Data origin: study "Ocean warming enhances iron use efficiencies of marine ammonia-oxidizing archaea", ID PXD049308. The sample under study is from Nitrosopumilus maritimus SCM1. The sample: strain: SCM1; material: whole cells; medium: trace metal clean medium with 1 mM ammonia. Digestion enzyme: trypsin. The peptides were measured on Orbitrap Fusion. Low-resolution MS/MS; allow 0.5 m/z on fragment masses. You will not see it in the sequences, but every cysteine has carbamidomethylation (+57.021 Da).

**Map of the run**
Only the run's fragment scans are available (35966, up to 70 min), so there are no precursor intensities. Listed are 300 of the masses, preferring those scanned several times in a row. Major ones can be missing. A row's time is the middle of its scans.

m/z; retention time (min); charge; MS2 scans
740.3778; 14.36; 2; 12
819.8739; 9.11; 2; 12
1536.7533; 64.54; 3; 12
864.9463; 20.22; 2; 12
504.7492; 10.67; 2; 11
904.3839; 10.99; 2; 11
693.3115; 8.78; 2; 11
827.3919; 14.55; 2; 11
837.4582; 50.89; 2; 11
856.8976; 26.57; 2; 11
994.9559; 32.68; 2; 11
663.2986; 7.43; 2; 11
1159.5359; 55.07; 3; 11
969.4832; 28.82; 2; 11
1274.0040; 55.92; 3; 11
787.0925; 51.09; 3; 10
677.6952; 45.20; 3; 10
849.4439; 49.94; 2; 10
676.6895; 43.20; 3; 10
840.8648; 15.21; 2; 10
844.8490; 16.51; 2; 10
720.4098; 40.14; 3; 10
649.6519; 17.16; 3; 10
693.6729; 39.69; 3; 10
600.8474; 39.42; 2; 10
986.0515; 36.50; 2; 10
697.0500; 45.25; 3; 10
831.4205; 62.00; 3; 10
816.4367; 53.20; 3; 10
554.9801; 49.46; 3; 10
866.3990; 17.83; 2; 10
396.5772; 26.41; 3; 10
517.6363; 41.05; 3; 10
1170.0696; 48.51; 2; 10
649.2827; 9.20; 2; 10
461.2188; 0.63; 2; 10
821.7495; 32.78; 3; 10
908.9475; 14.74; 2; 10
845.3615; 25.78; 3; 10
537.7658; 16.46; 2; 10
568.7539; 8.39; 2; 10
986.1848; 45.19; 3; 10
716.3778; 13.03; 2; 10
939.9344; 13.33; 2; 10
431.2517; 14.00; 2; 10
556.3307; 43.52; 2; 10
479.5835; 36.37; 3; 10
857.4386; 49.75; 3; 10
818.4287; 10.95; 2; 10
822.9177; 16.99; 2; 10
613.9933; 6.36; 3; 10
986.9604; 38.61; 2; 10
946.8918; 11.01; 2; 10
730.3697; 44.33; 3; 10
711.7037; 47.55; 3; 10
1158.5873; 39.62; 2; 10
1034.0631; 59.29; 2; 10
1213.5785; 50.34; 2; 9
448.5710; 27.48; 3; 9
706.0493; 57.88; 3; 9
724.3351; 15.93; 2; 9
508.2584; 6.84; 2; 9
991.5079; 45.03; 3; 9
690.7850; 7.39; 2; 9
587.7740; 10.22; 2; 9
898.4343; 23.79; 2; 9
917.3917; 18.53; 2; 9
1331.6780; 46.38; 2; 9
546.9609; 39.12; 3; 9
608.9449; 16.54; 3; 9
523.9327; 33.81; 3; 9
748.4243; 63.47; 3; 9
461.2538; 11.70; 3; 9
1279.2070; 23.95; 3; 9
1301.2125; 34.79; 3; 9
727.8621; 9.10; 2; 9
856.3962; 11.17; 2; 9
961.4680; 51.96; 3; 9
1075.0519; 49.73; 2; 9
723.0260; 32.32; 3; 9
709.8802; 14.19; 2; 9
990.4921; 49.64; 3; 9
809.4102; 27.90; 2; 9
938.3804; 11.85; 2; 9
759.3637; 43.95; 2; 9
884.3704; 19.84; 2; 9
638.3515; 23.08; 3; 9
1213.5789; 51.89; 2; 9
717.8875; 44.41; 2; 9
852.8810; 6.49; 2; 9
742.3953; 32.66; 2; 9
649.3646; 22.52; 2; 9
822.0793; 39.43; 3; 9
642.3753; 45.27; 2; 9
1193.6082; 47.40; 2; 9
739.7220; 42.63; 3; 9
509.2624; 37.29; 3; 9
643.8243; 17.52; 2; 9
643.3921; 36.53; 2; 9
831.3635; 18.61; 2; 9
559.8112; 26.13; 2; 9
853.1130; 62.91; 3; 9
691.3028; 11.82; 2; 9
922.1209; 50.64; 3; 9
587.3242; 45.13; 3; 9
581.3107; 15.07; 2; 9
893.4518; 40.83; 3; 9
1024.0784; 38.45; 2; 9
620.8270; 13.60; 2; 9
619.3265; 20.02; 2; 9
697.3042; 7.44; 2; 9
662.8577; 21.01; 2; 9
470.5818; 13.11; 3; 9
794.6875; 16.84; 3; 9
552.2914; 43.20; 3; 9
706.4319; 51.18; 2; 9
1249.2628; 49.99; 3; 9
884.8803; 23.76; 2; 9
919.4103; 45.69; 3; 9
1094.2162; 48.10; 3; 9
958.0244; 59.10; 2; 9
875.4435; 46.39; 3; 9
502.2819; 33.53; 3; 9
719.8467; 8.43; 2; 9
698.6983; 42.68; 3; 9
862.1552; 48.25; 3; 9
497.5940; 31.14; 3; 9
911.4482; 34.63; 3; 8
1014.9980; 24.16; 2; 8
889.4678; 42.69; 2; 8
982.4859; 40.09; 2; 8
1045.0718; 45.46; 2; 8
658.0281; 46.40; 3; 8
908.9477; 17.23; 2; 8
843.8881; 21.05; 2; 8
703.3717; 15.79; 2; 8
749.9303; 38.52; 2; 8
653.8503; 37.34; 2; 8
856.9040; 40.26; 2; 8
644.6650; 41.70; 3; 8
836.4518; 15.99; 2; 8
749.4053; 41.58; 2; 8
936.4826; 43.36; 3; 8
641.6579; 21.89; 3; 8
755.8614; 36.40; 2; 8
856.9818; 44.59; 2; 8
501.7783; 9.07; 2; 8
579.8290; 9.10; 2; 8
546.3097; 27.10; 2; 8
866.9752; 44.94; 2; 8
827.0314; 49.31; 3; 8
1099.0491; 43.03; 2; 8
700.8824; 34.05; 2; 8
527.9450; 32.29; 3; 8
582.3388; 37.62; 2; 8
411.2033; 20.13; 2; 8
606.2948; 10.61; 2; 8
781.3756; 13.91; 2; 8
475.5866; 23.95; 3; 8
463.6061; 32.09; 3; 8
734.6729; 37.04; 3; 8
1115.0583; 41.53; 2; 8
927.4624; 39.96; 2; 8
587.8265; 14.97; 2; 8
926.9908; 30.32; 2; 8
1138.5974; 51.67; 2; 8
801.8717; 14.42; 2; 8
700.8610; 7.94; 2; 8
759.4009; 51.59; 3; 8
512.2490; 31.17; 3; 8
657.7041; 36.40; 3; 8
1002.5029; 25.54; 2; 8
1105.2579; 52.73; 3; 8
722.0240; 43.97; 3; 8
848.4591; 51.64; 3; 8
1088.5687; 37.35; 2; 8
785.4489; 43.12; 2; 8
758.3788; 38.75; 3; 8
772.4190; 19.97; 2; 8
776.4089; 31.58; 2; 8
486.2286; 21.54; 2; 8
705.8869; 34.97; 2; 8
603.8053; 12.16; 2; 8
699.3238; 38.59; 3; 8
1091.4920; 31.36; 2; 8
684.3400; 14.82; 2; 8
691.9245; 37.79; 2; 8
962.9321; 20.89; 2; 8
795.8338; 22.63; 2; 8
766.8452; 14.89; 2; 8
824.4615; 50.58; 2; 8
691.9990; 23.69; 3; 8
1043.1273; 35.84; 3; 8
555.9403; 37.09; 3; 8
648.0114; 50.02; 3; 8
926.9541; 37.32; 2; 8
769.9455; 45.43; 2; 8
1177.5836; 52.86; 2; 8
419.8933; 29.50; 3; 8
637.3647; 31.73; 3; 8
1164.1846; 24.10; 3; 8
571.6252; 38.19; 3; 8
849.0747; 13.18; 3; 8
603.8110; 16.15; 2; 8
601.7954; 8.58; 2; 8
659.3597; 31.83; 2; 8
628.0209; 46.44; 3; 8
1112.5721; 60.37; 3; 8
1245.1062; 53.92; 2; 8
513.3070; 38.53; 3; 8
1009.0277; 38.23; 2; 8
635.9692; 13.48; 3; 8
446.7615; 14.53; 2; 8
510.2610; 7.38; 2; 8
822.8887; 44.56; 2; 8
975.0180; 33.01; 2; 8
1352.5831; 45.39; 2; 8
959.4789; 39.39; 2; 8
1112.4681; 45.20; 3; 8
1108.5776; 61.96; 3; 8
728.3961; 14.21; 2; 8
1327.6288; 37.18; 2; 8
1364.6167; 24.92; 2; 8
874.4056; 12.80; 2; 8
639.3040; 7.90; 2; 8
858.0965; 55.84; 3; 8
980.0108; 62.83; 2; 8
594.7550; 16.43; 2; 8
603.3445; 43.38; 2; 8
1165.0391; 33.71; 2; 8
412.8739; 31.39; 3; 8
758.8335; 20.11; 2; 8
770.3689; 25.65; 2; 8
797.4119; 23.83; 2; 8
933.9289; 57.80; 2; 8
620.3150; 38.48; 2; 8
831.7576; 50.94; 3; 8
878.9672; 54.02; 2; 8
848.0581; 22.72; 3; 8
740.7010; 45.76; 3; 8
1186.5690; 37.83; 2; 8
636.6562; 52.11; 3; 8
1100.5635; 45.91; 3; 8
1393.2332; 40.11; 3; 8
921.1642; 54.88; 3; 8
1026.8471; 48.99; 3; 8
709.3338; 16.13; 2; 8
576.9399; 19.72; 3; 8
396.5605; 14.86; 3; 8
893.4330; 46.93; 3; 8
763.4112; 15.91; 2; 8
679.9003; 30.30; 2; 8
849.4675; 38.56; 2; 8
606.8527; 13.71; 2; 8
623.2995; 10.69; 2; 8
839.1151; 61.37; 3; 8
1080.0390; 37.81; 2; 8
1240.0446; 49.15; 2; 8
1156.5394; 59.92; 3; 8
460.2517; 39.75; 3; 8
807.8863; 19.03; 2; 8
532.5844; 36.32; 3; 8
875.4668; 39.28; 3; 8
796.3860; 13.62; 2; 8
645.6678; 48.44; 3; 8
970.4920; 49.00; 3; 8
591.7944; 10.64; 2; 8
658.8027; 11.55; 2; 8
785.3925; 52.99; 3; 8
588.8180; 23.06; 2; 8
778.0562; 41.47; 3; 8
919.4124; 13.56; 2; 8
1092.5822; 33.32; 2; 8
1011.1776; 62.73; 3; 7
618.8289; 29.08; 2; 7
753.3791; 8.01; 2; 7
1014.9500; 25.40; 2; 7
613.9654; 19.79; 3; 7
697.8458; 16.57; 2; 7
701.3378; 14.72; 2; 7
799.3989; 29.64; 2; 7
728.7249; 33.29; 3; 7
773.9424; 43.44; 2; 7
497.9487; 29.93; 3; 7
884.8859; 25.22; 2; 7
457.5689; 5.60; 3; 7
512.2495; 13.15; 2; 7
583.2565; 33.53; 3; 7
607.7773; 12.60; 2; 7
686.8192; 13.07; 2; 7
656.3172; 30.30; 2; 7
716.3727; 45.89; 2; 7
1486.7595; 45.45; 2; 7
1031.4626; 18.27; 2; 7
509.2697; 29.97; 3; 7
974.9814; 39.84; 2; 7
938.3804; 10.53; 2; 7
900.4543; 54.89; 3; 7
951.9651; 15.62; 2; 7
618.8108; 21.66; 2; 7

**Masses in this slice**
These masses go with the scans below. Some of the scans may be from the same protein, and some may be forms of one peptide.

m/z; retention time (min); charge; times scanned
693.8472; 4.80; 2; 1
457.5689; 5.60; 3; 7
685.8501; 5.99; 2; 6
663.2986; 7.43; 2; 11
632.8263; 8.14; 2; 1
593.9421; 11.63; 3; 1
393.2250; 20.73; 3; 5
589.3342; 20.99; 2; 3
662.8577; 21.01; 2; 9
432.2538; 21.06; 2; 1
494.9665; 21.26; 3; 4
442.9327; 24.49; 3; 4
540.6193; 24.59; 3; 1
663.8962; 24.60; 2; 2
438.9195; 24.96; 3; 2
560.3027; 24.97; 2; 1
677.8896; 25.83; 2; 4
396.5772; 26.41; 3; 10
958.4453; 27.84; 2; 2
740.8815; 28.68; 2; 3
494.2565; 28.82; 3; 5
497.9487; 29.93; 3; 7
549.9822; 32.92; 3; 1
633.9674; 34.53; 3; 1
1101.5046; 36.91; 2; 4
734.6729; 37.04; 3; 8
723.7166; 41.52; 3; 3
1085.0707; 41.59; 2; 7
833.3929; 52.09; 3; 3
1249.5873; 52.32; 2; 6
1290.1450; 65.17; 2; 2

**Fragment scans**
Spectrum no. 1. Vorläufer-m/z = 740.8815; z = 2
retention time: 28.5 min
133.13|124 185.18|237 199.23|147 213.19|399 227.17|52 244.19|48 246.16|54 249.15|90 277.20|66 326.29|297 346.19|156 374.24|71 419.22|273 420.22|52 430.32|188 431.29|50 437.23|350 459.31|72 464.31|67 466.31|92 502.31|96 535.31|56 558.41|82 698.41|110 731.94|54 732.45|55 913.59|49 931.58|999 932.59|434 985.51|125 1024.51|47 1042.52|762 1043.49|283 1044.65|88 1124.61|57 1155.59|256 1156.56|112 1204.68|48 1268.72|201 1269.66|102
Fragment matches:
249.15: a2
277.20: b2
419.22: b3-H2O
420.22: b3-H2O isotope
430.32: y4
431.29: y4 isotope
437.23: b3
466.31: y8++
558.41: y5
731.94: parent-H2O++
913.59: y8-H2O
931.58: y8
932.59: y8 isotope
1044.65: y9
1204.68: y10
Best hit: EFCIPFEKPVSK - 0.90
Source protein: Luciferase family protein (Nmar_1109, A9A4M7)

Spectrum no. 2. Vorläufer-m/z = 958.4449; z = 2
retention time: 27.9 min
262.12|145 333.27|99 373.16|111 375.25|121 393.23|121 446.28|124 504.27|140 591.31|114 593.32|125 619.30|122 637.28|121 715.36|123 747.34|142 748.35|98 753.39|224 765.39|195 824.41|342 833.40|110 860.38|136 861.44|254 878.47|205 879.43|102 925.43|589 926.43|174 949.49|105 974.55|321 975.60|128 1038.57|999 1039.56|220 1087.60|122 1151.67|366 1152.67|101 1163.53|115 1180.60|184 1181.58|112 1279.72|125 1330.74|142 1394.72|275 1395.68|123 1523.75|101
Fragment matches:
262.12: y2
333.27: y3
375.25: b4-H2O
393.23: b4
446.28: y4
504.27: b5-H2O
593.32: y5
619.30: b6-H2O
637.28: b6
747.34: b7-H2O
753.39: y6
765.39: b7
824.41: y7
860.38: b8-H2O
861.44: b8-NH3
878.47: b8
879.43: b8 isotope
925.43: y8
926.43: y8 isotope
949.49: parent-H2O++
974.55: b9-NH3
975.60: b9-NH3 isotope
1038.57: y9
1039.56: y9 isotope
1151.67: y10
1152.67: y10 isotope
1163.53: b11
1279.72: y11
1394.72: y12
1395.68: y12 isotope
1523.75: y13
Best hit: AGYTEDQILTACM[Oxidation]LADK - 0.99
Source protein: Luciferase family protein (Nmar_1109, A9A4M7)

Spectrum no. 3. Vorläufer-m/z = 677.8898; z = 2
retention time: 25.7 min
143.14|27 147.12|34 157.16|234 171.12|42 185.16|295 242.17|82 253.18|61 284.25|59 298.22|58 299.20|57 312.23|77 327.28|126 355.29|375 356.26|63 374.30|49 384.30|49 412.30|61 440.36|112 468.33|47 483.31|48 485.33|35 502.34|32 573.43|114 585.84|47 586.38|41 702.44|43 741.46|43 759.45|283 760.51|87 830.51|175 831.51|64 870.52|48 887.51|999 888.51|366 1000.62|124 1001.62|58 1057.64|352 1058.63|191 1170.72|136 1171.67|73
Fragment matches:
147.12: y1
157.16: a2
185.16: b2
242.17: y2-H2O
298.22: b3
327.28: a4
355.29: b4
374.30: y3
440.36: a5
468.33: b5
485.33: y4-NH3
502.34: y4
573.43: y5
585.84: y12++
702.44: y6
741.46: y7-H2O
759.45: y7
760.51: y7 isotope
830.51: y8
831.51: y8 isotope
870.52: y9-NH3
887.51: y9
888.51: y9 isotope
1000.62: y10
1001.62: y10 isotope
1057.64: y11
1058.63: y11 isotope
1170.72: y12
1171.67: y12 isotope
Best hit: AILGIGAGEAQNLK - 0.99
Source protein: Luciferase family protein (Nmar_1109, A9A4M7)

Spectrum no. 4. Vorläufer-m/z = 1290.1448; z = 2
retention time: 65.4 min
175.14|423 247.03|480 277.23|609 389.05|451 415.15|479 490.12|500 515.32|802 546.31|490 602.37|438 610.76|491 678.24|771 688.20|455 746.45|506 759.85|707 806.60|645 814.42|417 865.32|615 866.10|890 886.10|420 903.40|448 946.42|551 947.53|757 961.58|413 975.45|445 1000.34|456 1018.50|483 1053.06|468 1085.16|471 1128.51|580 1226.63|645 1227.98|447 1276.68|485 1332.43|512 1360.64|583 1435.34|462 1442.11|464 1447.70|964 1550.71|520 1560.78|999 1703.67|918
Fragment matches:
175.14: y1
490.12: y4
678.24: b6
946.42: y8
1332.43: y12
1447.70: y13
1560.78: y14
Best hit: YEVTQGDILLDGESILELTADER - 0.90
Source protein: FeS assembly ATPase SufC (Nmar_0516, A9A1Z9)

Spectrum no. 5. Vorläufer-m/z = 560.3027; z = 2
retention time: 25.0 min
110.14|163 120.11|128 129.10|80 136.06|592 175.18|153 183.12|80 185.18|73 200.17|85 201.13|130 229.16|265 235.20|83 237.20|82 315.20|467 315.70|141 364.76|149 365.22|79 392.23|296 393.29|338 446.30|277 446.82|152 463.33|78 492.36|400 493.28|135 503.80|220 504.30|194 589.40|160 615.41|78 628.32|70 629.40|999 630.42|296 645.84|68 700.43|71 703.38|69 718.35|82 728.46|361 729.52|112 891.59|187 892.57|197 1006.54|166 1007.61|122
Fragment matches:
110.14: imm H
120.11: imm F
136.06: imm Y
175.18: y1
201.13: a2
229.16: b2
315.20: y5++
392.23: b3
393.29: y3
446.30: y7++
463.33: a4
492.36: y4
493.28: y4 isotope
503.80: y8++
628.32: b5
629.40: y5
630.42: y5 isotope
728.46: y6
729.52: y6 isotope
891.59: y7
1006.54: y8
1007.61: y8 isotope
Best hit: LDYVHVFAR - 0.99
Source protein: FeS assembly ATPase SufC (Nmar_0516, A9A1Z9)

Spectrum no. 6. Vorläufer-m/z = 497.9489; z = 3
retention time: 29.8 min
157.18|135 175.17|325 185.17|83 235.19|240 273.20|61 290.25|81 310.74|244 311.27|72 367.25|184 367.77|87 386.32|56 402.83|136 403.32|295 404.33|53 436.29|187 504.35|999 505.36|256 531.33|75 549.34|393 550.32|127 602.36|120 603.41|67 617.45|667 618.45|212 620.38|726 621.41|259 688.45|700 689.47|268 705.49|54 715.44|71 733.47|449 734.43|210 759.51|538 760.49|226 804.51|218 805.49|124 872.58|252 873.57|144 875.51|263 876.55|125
Fragment matches:
157.18: y1-H2O
175.17: y1
235.19: b2
273.20: y2-NH3
290.25: y2
310.74: b6++
367.25: b7++
386.32: y3-NH3
402.83: b8++
403.32: y3
404.33: y3 isotope
436.29: b4
504.35: y4
505.36: y4 isotope
531.33: b5-H2O
549.34: b5
550.32: b5 isotope
617.45: y5
618.45: y5 isotope
620.38: b6
621.41: b6 isotope
688.45: y6
689.47: y6 isotope
705.49: a7
715.44: b7-H2O
733.47: b7
734.43: b7 isotope
759.51: y7
760.49: y7 isotope
804.51: b8
805.49: b8 isotope
872.58: y8
873.57: y8 isotope
875.51: b9
876.55: b9 isotope
Best hit: HPSNIALAAITLDR - 0.99
Source protein: Luciferase family protein (Nmar_1109, A9A4M7)

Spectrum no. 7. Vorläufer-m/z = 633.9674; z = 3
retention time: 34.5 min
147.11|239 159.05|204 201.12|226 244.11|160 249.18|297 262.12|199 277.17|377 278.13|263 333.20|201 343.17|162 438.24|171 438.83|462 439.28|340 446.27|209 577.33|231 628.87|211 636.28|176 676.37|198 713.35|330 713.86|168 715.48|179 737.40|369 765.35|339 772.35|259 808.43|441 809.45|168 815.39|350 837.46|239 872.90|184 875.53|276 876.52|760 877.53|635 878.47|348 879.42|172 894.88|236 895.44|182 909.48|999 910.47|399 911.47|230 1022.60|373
Relative to scan 2, this peptide measures about 15.99 Da lighter. The peaks in common include scan 2's b7, y2, y3 and y4. Shifted by that mass: scan 2's y5 to 577.33, y6 to 737.40, y7 to 808.43, y8 to 909.48, y9 to 1022.60.
Fragment matches:
147.11: y1
244.11: y2-H2O
262.12: y2
333.20: y3
446.27: y4
577.33: y5
737.40: y6
765.35: b7
808.43: y7
809.45: y7 isotope
909.48: y8
910.47: y8 isotope
1022.60: y9
Best hit: AGYTEDQILTACMLADK - 0.99
Source protein: Luciferase family protein (Nmar_1109, A9A4M7)

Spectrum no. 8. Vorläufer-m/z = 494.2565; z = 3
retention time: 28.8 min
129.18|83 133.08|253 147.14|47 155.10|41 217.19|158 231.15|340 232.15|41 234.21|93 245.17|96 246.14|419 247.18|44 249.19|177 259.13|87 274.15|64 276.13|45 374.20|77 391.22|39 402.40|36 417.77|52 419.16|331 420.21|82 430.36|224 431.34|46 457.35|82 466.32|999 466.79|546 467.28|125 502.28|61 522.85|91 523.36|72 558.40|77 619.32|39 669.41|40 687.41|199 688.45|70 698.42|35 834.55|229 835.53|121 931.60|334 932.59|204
Same neutral mass as scan 1, in a different charge state and at about the same time. Recurring here: scan 1's y4, y5, y8 and y8++.
Fragment matches:
129.18: y1-H2O
147.14: y1
217.19: y2-NH3
234.21: y2
249.19: a2
259.13: b2-H2O
402.40: y10+++
417.77: y7++
419.16: b3-H2O
420.21: b3-H2O isotope
430.36: y4
431.34: y4 isotope
457.35: y8-H2O++
466.32: y8++
522.85: y9++
558.40: y5
619.32: a5
669.41: y6-H2O
687.41: y6
688.45: y6 isotope
834.55: y7
835.53: y7 isotope
931.60: y8
932.59: y8 isotope
Best hit: EFCIPFEKPVSK - 0.99
Source protein: Luciferase family protein (Nmar_1109, A9A4M7)

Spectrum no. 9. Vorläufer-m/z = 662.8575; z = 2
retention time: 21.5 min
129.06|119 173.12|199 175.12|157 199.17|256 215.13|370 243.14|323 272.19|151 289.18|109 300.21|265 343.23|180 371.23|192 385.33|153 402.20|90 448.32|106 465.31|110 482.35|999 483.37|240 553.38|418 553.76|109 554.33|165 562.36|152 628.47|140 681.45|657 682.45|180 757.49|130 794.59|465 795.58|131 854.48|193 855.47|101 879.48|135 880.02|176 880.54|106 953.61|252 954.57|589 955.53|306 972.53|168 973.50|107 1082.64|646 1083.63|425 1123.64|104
Fragment matches:
175.12: y1
215.13: a2
243.14: b2
272.19: a3
300.21: b3
343.23: a4
371.23: b4
385.33: y3
465.31: y4-NH3
482.35: y4
483.37: y4 isotope
553.38: y5
681.45: y6
682.45: y6 isotope
794.59: y7
795.58: y7 isotope
954.57: y8
955.53: y8 isotope
1082.64: y10
1083.63: y10 isotope
Best hit: LEGACLQAPPIR - 0.99
Source protein: Luciferase family protein (Nmar_1109, A9A4M7)

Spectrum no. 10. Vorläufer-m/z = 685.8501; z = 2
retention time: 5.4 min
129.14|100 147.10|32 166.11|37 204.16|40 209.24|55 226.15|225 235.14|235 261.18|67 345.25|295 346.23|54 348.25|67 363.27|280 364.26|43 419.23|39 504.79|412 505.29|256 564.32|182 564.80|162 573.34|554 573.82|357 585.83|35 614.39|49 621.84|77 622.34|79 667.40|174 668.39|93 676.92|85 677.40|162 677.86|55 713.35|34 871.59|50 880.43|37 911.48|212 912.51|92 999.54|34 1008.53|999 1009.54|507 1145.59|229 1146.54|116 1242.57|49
Fragment matches:
129.14: y1-H2O
147.10: y1
204.16: y2
209.24: b2-NH3
226.15: b2
261.18: y3
345.25: b3-H2O
348.25: y4
363.27: b3
364.26: b3 isotope
419.23: y5
504.79: y10++
564.32: y11-H2O++
573.34: y11++
621.84: y12++
676.92: parent-H2O++
713.35: y7
911.48: y9
912.51: y9 isotope
1008.53: y10
1009.54: y10 isotope
1145.59: y11
1146.54: y11 isotope
1242.57: y12
Best hit: KPHPPTYMASGGK - 0.99
Source protein: Luciferase family protein (Nmar_1109, A9A4M7)

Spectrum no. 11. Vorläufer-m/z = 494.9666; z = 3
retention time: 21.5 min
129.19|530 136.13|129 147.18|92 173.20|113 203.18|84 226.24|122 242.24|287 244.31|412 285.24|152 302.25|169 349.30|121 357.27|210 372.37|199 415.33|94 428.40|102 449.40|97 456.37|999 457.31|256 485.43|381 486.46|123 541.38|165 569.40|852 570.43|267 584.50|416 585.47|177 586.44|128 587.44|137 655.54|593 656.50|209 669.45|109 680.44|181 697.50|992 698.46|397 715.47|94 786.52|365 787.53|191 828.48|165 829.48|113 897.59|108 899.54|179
Fragment matches:
129.19: a1 or y1-H2O
147.18: y1
226.24: y2-H2O
244.31: y2
285.24: b5++
349.30: b6++
357.27: b3
372.37: y3
456.37: b4
457.31: b4 isotope
485.43: y4
486.46: y4 isotope
541.38: a5
569.40: b5
570.43: b5 isotope
584.50: y5
585.47: y5 isotope
655.54: y6
656.50: y6 isotope
680.44: b6-NH3
697.50: b6
698.46: b6 isotope
786.52: y7
787.53: y7 isotope
828.48: b7
829.48: b7 isotope
897.59: y8-NH3
899.54: b8
Best hit: RAEVLQMAVLKPK - 0.99
Source protein: FeS assembly ATPase SufC (Nmar_0516, A9A1Z9)

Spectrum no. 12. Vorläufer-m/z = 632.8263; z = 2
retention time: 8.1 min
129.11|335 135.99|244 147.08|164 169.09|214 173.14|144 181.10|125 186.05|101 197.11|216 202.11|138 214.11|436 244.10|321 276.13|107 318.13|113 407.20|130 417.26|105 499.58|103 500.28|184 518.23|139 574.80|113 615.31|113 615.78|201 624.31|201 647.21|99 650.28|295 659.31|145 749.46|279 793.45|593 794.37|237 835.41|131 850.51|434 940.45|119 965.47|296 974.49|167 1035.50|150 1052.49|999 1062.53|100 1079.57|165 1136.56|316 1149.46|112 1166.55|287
Fragment matches:
129.11: y1-H2O
135.99: imm Y
147.08: y1
202.11: a2
276.13: y2
518.23: y8++
793.45: y6
794.37: y6 isotope
1035.50: y8
1136.56: y9
Best hit: KTEIPQYEEK - 0.99
Source protein: DNA double-strand break repair protein Mre11 (mre11, A9A1G1)

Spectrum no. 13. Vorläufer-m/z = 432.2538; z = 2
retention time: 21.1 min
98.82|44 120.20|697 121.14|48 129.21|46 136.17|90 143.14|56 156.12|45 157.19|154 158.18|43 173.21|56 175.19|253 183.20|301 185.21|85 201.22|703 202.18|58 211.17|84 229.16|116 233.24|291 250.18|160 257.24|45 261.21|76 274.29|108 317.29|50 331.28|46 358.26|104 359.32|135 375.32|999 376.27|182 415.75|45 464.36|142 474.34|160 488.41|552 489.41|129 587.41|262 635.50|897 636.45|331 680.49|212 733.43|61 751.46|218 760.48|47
Fragment matches:
120.20: imm F
157.19: y1-H2O
175.19: y1
201.22: a2
211.17: b2-H2O
229.16: b2
257.24: y2-NH3
274.29: y2
358.26: b3-H2O or y3-NH3
375.32: y3
376.27: b3
488.41: y4
635.50: y5
636.45: y5 isotope
Best hit: EVFITVR - 0.99
Source protein: FeS assembly ATPase SufC (Nmar_0516, A9A1Z9)

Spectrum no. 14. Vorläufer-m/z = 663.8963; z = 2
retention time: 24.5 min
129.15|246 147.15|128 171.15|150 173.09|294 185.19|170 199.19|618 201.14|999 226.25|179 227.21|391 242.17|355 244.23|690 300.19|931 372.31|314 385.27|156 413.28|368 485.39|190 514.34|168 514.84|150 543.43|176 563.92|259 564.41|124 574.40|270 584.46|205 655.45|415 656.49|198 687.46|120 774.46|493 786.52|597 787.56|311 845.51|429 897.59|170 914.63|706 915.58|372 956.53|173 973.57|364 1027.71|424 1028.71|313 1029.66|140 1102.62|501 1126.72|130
Against scan 11, this peptide measures about 156.10 Da lighter. Recurring here: that scan's y1, y2, y3, y4, y5, y6 and y7. Moved by the same mass: scan 11's b3 to 201.14 (b2 here), b4 to 300.19 (b3 here), b5 to 413.28 (b4 here).
Fragment matches:
129.15: y1-H2O
147.15: y1
173.09: a2
201.14: b2
226.25: y2-H2O
227.21: y2-NH3
244.23: y2
300.19: b3
372.31: y3
385.27: a4
413.28: b4
485.39: y4
514.34: y9++
563.92: y10++
584.46: y5
655.45: y6
656.49: y6 isotope
786.52: y7
787.56: y7 isotope
897.59: y8-NH3
914.63: y8
915.58: y8 isotope
1027.71: y9
1028.71: y9 isotope
1126.72: y10
Best hit: AEVLQMAVLKPK - 0.99
Source protein: FeS assembly ATPase SufC (Nmar_0516, A9A1Z9)

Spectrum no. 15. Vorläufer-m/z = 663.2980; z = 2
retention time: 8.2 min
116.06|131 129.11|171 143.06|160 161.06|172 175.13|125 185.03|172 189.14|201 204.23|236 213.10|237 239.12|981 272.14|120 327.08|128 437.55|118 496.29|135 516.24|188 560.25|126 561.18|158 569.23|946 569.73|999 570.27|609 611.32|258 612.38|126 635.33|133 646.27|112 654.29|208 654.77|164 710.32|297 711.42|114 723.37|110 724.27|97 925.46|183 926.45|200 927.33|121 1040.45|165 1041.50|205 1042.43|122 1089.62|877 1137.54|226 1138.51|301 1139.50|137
Fragment matches:
129.11: y1-H2O
161.06: a2
189.14: b2
204.23: y2
496.29: y4
569.73: y10++
611.32: y5
612.38: y5 isotope
654.29: parent-H2O++
710.32: y6
711.42: y6 isotope
925.46: y8
1040.45: y9
1137.54: y10
Best hit: STPDNTVDYEGK - 0.99
Source protein: Luciferase family protein (Nmar_1109, A9A4M7)

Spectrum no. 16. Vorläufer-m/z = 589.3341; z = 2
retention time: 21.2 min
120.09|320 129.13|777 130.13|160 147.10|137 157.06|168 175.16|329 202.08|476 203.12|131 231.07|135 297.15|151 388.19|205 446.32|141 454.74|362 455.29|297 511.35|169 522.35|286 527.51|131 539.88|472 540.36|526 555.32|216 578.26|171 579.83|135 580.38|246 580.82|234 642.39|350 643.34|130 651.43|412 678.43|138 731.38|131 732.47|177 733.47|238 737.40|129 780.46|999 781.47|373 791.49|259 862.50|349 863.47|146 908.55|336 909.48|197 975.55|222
Fragment matches:
120.09: imm F
129.13: a2
157.06: b2
175.16: y1
454.74: y7++
511.35: y8++
522.35: y4
527.51: b5
539.88: y9++
580.38: parent-H2O++
651.43: y5
780.46: y6
781.47: y6 isotope
908.55: y7
909.48: y7 isotope
Best hit: VGLKEEFLSR - 0.99
Source protein: FeS assembly ATPase SufC (Nmar_0516, A9A1Z9)

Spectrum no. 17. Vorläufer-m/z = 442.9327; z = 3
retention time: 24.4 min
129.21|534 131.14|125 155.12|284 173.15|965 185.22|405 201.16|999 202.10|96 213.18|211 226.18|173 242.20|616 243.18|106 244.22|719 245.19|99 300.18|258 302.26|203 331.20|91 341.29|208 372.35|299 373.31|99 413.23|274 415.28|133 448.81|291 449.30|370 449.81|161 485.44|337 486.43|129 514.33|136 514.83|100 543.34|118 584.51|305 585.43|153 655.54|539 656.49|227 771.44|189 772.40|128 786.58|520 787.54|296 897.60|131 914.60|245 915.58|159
The same neutral mass as scan 14, at another charge and at about the same time. Recurring here: scan 14's y2, y3, y4, y5, y6, y7, y8 and y9++.
Fragment matches:
129.21: y1-H2O
173.15: a2
201.16: b2
226.18: y2-H2O
244.22: y2
300.18: b3
372.35: y3
373.31: y3 isotope
413.23: b4
485.44: y4
486.43: y4 isotope
514.33: y9++
584.51: y5
585.43: y5 isotope
655.54: y6
656.49: y6 isotope
786.58: y7
787.54: y7 isotope
897.60: y8-NH3
914.60: y8
915.58: y8 isotope
Best hit: AEVLQMAVLKPK - 0.99
Source protein: FeS assembly ATPase SufC (Nmar_0516, A9A1Z9)

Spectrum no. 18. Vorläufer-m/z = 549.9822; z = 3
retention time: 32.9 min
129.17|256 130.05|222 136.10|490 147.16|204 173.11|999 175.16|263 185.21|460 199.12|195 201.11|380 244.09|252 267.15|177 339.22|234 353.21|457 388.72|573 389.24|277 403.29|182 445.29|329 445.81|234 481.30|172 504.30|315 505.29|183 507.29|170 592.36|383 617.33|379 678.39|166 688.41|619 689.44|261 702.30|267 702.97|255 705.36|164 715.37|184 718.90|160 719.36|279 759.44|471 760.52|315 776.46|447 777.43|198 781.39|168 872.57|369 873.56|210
Relative to scan 6, this peptide measures about 156.10 Da heavier. The peaks in common include scan 6's y1, y3, y4, y5, y6, y7 and y8. Shifted by that mass, divided by the ion's charge: scan 6's b4 to 592.36 (b5 here), b5 to 705.36 (b6 here), b6 to 776.46 (b7 here), b6++ to 388.72 (b7++ here), b7++ to 445.29 (b8++ here).
Fragment matches:
129.17: a1
175.16: y1
353.21: b6++
388.72: b7++
403.29: y3
445.29: b8++
504.30: y4
507.29: b10-H2O++
592.36: b5
617.33: y5
688.41: y6
689.44: y6 isotope
705.36: b6
759.44: y7
776.46: b7
777.43: b7 isotope
872.57: y8
873.56: y8 isotope
Best hit: RHPSNIALAAITLDR - 0.99
Source protein: Luciferase family protein (Nmar_1109, A9A4M7)

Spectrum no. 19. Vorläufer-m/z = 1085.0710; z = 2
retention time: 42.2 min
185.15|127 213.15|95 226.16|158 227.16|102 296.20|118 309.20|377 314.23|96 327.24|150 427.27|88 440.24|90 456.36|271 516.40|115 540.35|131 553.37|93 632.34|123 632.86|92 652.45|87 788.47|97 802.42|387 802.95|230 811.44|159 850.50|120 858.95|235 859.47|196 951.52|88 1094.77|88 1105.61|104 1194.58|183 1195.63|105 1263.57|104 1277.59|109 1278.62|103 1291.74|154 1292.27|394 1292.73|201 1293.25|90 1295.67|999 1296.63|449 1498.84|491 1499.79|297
Fragment matches:
296.20: b3-H2O
314.23: b3
427.27: b4
516.40: y5
1498.84: y15
1499.79: y15 isotope
Best hit: ISILDEPDSGLDIDAVQAVAK - 0.60
Source protein: FeS assembly ATPase SufC (Nmar_0516, A9A1Z9), if the peptide is right

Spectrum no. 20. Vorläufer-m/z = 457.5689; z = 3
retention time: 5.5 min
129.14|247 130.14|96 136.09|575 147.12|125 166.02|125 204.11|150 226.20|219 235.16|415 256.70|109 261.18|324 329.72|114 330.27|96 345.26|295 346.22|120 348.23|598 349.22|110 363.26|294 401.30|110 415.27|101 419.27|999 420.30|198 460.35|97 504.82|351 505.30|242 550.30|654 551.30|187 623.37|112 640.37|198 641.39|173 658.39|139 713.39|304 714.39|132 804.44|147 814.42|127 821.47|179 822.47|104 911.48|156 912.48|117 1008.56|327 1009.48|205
Same neutral mass as scan 10, at another charge and at about the same time. Recurring here: that scan's y2, y3, y4, y5, y7, y9, y10 and y10++.
Fragment matches:
129.14: y1-H2O
136.09: imm Y
147.12: y1
204.11: y2
226.20: b2
261.18: y3
329.72: b6++
345.26: b3-H2O
348.23: y4
363.26: b3
401.30: y5-H2O
415.27: y12+++
419.27: y5
420.30: y5 isotope
460.35: b4
504.82: y10++
550.30: y6
551.30: y6 isotope
640.37: b6-H2O
658.39: b6
713.39: y7
714.39: y7 isotope
804.44: b7-NH3
814.42: y8
821.47: b7
822.47: b7 isotope
911.48: y9
912.48: y9 isotope
1008.56: y10
1009.48: y10 isotope
Best hit: KPHPPTYMASGGK - 0.99
Source protein: Luciferase family protein (Nmar_1109, A9A4M7)

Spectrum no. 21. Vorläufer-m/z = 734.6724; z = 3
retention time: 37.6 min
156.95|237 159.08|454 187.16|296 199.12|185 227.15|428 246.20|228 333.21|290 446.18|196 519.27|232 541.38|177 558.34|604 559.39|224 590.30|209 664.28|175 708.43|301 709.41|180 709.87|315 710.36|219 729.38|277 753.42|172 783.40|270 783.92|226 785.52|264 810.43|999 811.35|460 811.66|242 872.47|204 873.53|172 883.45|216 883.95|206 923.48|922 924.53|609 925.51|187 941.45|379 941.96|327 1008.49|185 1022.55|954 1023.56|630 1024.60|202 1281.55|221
Fragment matches:
333.21: y2
541.38: y4-NH3
558.34: y4
559.39: y4 isotope
709.87: y11++
753.42: y6-H2O
783.40: y12++
872.47: y7
883.45: y14++
1022.55: y16++
Best hit: TGYDSIFYMDHTNVPQWK - 0.90
Source protein: Luciferase family protein (Nmar_1109, A9A4M7)

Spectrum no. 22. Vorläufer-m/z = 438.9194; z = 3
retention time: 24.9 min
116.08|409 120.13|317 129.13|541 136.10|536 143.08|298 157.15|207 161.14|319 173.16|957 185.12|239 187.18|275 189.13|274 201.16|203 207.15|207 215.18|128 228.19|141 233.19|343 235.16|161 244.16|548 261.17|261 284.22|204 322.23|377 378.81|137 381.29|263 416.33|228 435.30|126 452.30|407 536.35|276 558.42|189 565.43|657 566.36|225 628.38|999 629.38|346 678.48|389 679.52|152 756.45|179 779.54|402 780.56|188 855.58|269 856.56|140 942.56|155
Fragment matches:
129.13: y1-H2O
136.10: imm Y
161.14: a2
187.18: b4++
189.13: b2
244.16: y2
284.22: b3-H2O
381.29: y3
435.30: y4-NH3
452.30: y4
536.35: b5
565.43: y5
566.36: y5 isotope
678.48: y6
679.52: y6 isotope
779.54: y7
780.56: y7 isotope
942.56: y8
Best hit: STLAYTLLAHPK - 0.99
Source protein: FeS assembly ATPase SufC (Nmar_0516, A9A1Z9)

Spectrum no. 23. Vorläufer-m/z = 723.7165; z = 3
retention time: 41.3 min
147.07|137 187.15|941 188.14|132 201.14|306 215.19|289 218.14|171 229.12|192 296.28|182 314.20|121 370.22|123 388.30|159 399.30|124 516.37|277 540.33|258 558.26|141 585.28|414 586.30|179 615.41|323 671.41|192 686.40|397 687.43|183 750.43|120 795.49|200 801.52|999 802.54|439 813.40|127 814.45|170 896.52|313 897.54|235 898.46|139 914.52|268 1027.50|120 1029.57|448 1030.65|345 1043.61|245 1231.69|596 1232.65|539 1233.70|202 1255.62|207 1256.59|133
Fragment matches:
147.07: y1
201.14: b2
218.14: y2
296.28: b3-H2O
314.20: b3
370.22: y4-H2O
388.30: y4
399.30: a4
516.37: y5
615.41: y6
671.41: b6
686.40: y7
687.43: y7 isotope
801.52: y8
802.54: y8 isotope
814.45: y16++
896.52: y9-H2O
914.52: y9
1027.50: b10
1029.57: y10
1030.65: y10 isotope
1255.62: b12
1256.59: b12 isotope
Best hit: ISILDEPDSGLDIDAVQAVAK - 0.99
Source protein: FeS assembly ATPase SufC (Nmar_0516, A9A1Z9)

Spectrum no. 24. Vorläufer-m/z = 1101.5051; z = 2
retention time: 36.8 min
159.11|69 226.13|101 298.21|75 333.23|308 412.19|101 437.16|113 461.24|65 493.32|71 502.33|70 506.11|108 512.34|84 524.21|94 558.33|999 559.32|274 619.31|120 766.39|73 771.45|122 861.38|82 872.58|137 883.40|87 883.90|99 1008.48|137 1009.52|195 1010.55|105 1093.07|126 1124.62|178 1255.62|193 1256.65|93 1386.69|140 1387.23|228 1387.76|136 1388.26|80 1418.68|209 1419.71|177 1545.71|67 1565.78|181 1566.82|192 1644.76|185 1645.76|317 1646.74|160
Same neutral mass as scan 21, at another charge. Shared peaks include that scan's y2, y4, y7 and y14++.
Fragment matches:
333.23: y2
437.16: b4
461.24: y3
506.11: b5-H2O
524.21: b5
558.33: y4
559.32: y4 isotope
619.31: b6-H2O
766.39: b7-H2O
771.45: y6
872.58: y7
883.90: y14++
1009.52: y8
1010.55: y8 isotope
1124.62: y9
1255.62: y10
1256.65: y10 isotope
1418.68: y11
1419.71: y11 isotope
1545.71: b13
1565.78: y12
1566.82: y12 isotope
1644.76: b14
Best hit: TGYDSIFYMDHTNVPQWK - 0.99
Source protein: Luciferase family protein (Nmar_1109, A9A4M7)

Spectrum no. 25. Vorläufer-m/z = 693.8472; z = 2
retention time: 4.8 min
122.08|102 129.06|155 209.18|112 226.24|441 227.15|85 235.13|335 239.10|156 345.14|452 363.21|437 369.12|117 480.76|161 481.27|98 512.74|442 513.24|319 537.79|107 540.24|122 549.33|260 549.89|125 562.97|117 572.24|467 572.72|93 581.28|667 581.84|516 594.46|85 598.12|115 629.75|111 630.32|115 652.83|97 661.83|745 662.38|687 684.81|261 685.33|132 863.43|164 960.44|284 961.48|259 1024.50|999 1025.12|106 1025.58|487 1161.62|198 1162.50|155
Compared with scan 10, this peptide measures about 15.99 Da heavier. The peaks in common include that scan's b2 and b3. Shifted by that mass, divided by the ion's charge: that scan's y10 to 1024.50, y10++ to 512.74, y11 to 1161.62, y11++ to 581.28, y12++ to 629.75.
Fragment matches:
129.06: y1-H2O
209.18: b2-NH3
226.24: b2
345.14: b3-H2O
363.21: b3
512.74: y10++
540.24: b5-NH3
549.33: y6-NH3
581.28: y11++
629.75: y12++
684.81: parent-H2O++
1024.50: y10
1161.62: y11
1162.50: y11 isotope
Best hit: KPHPPTYM[Oxidation]ASGGK - 0.90
Source protein: Luciferase family protein (Nmar_1109, A9A4M7)

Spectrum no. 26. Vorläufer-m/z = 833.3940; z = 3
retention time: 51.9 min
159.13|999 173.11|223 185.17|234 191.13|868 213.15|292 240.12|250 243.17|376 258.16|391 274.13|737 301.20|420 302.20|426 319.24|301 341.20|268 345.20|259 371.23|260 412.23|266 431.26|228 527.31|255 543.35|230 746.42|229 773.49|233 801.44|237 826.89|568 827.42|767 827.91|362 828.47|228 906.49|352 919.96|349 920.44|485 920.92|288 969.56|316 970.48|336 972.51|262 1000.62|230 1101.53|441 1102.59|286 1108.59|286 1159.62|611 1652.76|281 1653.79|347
Fragment matches:
173.11: y2-H2O or b4++
191.13: y2
274.13: b3
301.20: y3-H2O
302.20: y3-NH3
319.24: y3
345.20: b4
431.26: y4-NH3
527.31: b6-H2O
543.35: y5-H2O
826.89: b16++
919.96: b17++
969.56: b18++
972.51: b10
1101.53: b11
1102.59: b11 isotope
1652.76: b16
1653.79: b16 isotope
Best hit: TGDASLADKLESEGYDWVLEQTA - 0.90
Source protein: FeS assembly ATPase SufC (Nmar_0516, A9A1Z9)

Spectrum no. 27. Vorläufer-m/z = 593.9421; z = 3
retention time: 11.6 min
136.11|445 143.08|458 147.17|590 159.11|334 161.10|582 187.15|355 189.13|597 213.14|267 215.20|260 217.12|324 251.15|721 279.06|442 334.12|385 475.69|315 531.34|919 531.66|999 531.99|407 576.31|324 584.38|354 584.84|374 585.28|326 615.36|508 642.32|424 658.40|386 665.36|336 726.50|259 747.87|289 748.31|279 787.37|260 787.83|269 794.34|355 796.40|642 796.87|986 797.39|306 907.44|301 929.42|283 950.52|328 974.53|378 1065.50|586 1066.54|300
Against scan 15, this peptide measures about 454.22 Da heavier. Recurring here: that scan's b2. Moved by the same mass, divided by the ion's charge: that scan's y2 to 658.40 (y5 here), y4 to 950.52 (y7 here), y5 to 1065.50 (y8 here), y10++ to 796.40 (y13++ here).
Fragment matches:
136.11: imm Y
147.17: y1
161.10: a2
189.13: b2
475.69: y7++
531.66: y13+++
658.40: y5
747.87: y12++
787.37: y6
787.83: y13-NH3++ or y13-H2O++
796.40: y13++
950.52: y7
1065.50: y8
1066.54: y8 isotope
Best hit: STPDNTVDYEGKYYK - 0.99
Source protein: Luciferase family protein (Nmar_1109, A9A4M7)

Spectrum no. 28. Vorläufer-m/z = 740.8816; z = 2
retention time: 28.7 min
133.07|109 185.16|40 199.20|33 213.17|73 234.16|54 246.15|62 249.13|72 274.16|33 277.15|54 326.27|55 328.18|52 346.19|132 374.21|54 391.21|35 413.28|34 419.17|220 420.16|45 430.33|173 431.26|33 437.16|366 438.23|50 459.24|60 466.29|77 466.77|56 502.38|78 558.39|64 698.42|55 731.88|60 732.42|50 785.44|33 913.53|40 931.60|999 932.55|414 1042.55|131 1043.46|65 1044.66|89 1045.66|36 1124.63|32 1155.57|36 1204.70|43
The same precursor as scan 1 and at about the same time. Recurring here: that scan's b2, b3, y4, y5, y8, y8++, y9 and y10.
Fragment matches:
234.16: y2
249.13: a2
277.15: b2
413.28: y4-NH3
419.17: b3-H2O
430.33: y4
431.26: y4 isotope
437.16: b3
438.23: b3 isotope
466.29: y8++
558.39: y5
731.88: parent-H2O++
913.53: y8-H2O
931.60: y8
932.55: y8 isotope
1044.66: y9
1045.66: y9 isotope
1204.70: y10
Best hit: EFCIPFEKPVSK - 0.99
Source protein: Luciferase family protein (Nmar_1109, A9A4M7)

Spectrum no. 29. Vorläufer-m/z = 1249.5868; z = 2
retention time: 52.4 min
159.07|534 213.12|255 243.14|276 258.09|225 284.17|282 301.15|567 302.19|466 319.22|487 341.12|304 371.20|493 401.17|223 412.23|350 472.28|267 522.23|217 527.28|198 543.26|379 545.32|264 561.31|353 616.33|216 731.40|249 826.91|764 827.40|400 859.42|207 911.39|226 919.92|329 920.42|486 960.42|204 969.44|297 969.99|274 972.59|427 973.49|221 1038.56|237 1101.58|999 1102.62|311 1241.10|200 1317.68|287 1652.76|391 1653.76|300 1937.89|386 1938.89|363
The same neutral mass as scan 26, at another charge and at about the same time. The peaks in common include that scan's b10, b11, b16, b16++, b17++, b18++ and y3.
Fragment matches:
301.15: y3-H2O
319.22: y3
527.28: b6-H2O
543.26: y5-H2O
545.32: b6
561.31: y5
616.33: b7
731.40: b8
826.91: b16++
859.42: b9
911.39: b17-NH3++ or b17-H2O++
919.92: b17++
960.42: b18-H2O++
969.44: b18++
972.59: b10
973.49: b10 isotope
1101.58: b11
1102.62: b11 isotope
1317.68: b13
1652.76: b16
1653.76: b16 isotope
1937.89: b18
1938.89: b18 isotope
Best hit: TGDASLADKLESEGYDWVLEQTA - 0.99
Source protein: FeS assembly ATPase SufC (Nmar_0516, A9A1Z9)

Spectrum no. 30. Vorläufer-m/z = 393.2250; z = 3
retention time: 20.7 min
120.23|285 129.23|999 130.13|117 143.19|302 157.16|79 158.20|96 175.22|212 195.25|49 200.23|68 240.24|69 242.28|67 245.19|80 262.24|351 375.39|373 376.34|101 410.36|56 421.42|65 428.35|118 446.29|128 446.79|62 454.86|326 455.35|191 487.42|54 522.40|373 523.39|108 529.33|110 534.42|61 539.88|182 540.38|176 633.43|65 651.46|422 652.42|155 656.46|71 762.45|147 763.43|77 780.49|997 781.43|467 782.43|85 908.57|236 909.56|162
Same neutral mass as scan 16, in a different charge state and at about the same time. Recurring here: scan 16's y1, y4, y5, y6, y7, y7++ and y9++.
Fragment matches:
120.23: imm F
129.23: a2
158.20: y1-NH3
175.22: y1
242.28: a3
245.19: y2-NH3
262.24: y2
375.39: y3
376.34: y3 isotope
454.86: y7++
522.40: y4
523.39: y4 isotope
539.88: y9++
633.43: y5-H2O
651.46: y5
652.42: y5 isotope
656.46: b6
762.45: y6-H2O
780.49: y6
781.43: y6 isotope
908.57: y7
909.56: y7 isotope
Best hit: VGLKEEFLSR - 0.99
Source protein: FeS assembly ATPase SufC (Nmar_0516, A9A1Z9)

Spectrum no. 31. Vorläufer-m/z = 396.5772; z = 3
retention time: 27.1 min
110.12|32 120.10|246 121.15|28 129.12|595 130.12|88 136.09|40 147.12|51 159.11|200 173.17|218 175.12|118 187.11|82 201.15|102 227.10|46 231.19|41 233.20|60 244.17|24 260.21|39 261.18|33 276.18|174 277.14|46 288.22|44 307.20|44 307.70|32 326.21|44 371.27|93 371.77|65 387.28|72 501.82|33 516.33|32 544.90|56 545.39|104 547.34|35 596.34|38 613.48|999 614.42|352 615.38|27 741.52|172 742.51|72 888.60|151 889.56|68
Fragment matches:
120.10: imm F
159.11: a2
175.12: y1
187.11: b2
307.20: y5++
371.27: y6++
387.28: y3
516.33: y4
544.90: y9++
596.34: y5-NH3
613.48: y5
614.42: y5 isotope
741.52: y6
742.51: y6 isotope
888.60: y7
889.56: y7 isotope
Best hit: VSLFKPEVLR - 0.99
Source protein: Luciferase family protein (Nmar_1109, A9A4M7)

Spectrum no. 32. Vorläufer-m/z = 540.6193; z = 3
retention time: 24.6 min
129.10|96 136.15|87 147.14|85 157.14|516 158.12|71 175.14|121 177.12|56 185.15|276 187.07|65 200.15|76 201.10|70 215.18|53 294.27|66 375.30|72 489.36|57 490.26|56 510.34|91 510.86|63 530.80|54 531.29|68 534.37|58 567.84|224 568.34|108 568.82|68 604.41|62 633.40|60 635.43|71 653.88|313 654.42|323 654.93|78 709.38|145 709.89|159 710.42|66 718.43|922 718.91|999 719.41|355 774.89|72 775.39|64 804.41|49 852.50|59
Compared with scan 13, the neutral mass is about 756.34 Da heavier. The peaks in common include scan 13's y1, y3 and y5.
Fragment matches:
157.14: a2 or y1-H2O
175.14: y1
185.15: b2
375.30: y3
510.34: y8++
567.84: y9++
635.43: y5
653.88: y11++
709.38: y12-H2O++
718.43: y12++
774.89: y13++
Best hit: ALEGDDREVFITVR - 0.99
Source protein: FeS assembly ATPase SufC (Nmar_0516, A9A1Z9)

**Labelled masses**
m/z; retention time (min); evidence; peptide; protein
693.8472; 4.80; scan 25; KPHPPTYM[Oxidation]ASGGK; Luciferase family protein (A9A4M7)
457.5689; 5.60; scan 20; KPHPPTYMASGGK; Luciferase family protein (A9A4M7)
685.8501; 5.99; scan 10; KPHPPTYMASGGK; Luciferase family protein (A9A4M7)
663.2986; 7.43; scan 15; STPDNTVDYEGK; Luciferase family protein (A9A4M7)
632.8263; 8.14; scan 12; KTEIPQYEEK; mre11
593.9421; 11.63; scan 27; STPDNTVDYEGKYYK; Luciferase family protein (A9A4M7)
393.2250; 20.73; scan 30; VGLKEEFLSR; FeS assembly ATPase SufC (A9A1Z9)
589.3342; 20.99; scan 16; VGLKEEFLSR; FeS assembly ATPase SufC (A9A1Z9)
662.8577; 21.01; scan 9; LEGACLQAPPIR; Luciferase family protein (A9A4M7)
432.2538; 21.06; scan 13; EVFITVR; FeS assembly ATPase SufC (A9A1Z9)
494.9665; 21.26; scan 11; RAEVLQMAVLKPK; FeS assembly ATPase SufC (A9A1Z9)
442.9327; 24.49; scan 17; AEVLQMAVLKPK; FeS assembly ATPase SufC (A9A1Z9)
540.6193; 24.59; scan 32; ALEGDDREVFITVR; FeS assembly ATPase SufC (A9A1Z9)
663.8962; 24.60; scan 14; AEVLQMAVLKPK; FeS assembly ATPase SufC (A9A1Z9)
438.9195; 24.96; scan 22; STLAYTLLAHPK; FeS assembly ATPase SufC (A9A1Z9)
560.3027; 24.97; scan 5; LDYVHVFAR; FeS assembly ATPase SufC (A9A1Z9)
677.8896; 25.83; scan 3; AILGIGAGEAQNLK; Luciferase family protein (A9A4M7)
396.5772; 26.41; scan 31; VSLFKPEVLR; Luciferase family protein (A9A4M7)
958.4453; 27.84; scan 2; AGYTEDQILTACM[Oxidation]LADK; Luciferase family protein (A9A4M7)
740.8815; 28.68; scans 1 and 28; EFCIPFEKPVSK; Luciferase family protein (A9A4M7)
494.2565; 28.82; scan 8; EFCIPFEKPVSK; Luciferase family protein (A9A4M7)
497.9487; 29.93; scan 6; HPSNIALAAITLDR; Luciferase family protein (A9A4M7)
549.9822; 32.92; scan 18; RHPSNIALAAITLDR; Luciferase family protein (A9A4M7)
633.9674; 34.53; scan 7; AGYTEDQILTACMLADK; Luciferase family protein (A9A4M7)
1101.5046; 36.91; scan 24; TGYDSIFYMDHTNVPQWK; Luciferase family protein (A9A4M7)
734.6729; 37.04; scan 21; TGYDSIFYMDHTNVPQWK; Luciferase family protein (A9A4M7)
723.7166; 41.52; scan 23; ISILDEPDSGLDIDAVQAVAK; FeS assembly ATPase SufC (A9A1Z9)
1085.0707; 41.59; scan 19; ISILDEPDSGLDIDAVQAVAK (uncertain); FeS assembly ATPase SufC (A9A1Z9), if the peptide is right
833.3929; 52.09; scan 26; TGDASLADKLESEGYDWVLEQTA; FeS assembly ATPase SufC (A9A1Z9)
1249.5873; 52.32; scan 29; TGDASLADKLESEGYDWVLEQTA; FeS assembly ATPase SufC (A9A1Z9)
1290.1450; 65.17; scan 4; YEVTQGDILLDGESILELTADER; FeS assembly ATPase SufC (A9A1Z9)

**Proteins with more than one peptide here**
- Scans 1, 2, 3, 6, 7, 8, 9, 10, 15, 18, 20, 21, 24, 25, 27, 28 and 31: 11 peptides of Luciferase family protein (Nmar_1109, A9A4M7). These scans cover residues 21-55, 88-102, 108-133, 147-186 and 260-269 of its 368 residues.
- Scans 4, 5, 11, 13, 14, 16, 17, 22, 23, 26, 29, 30 and 32: 10 peptides of FeS assembly ATPase SufC (Nmar_0516, A9A1Z9). These scans cover residues 43-77, 111-124, 137-146, 159-192, 220-228 and 234-256 of its 256 residues. Scan 19 may belong here too.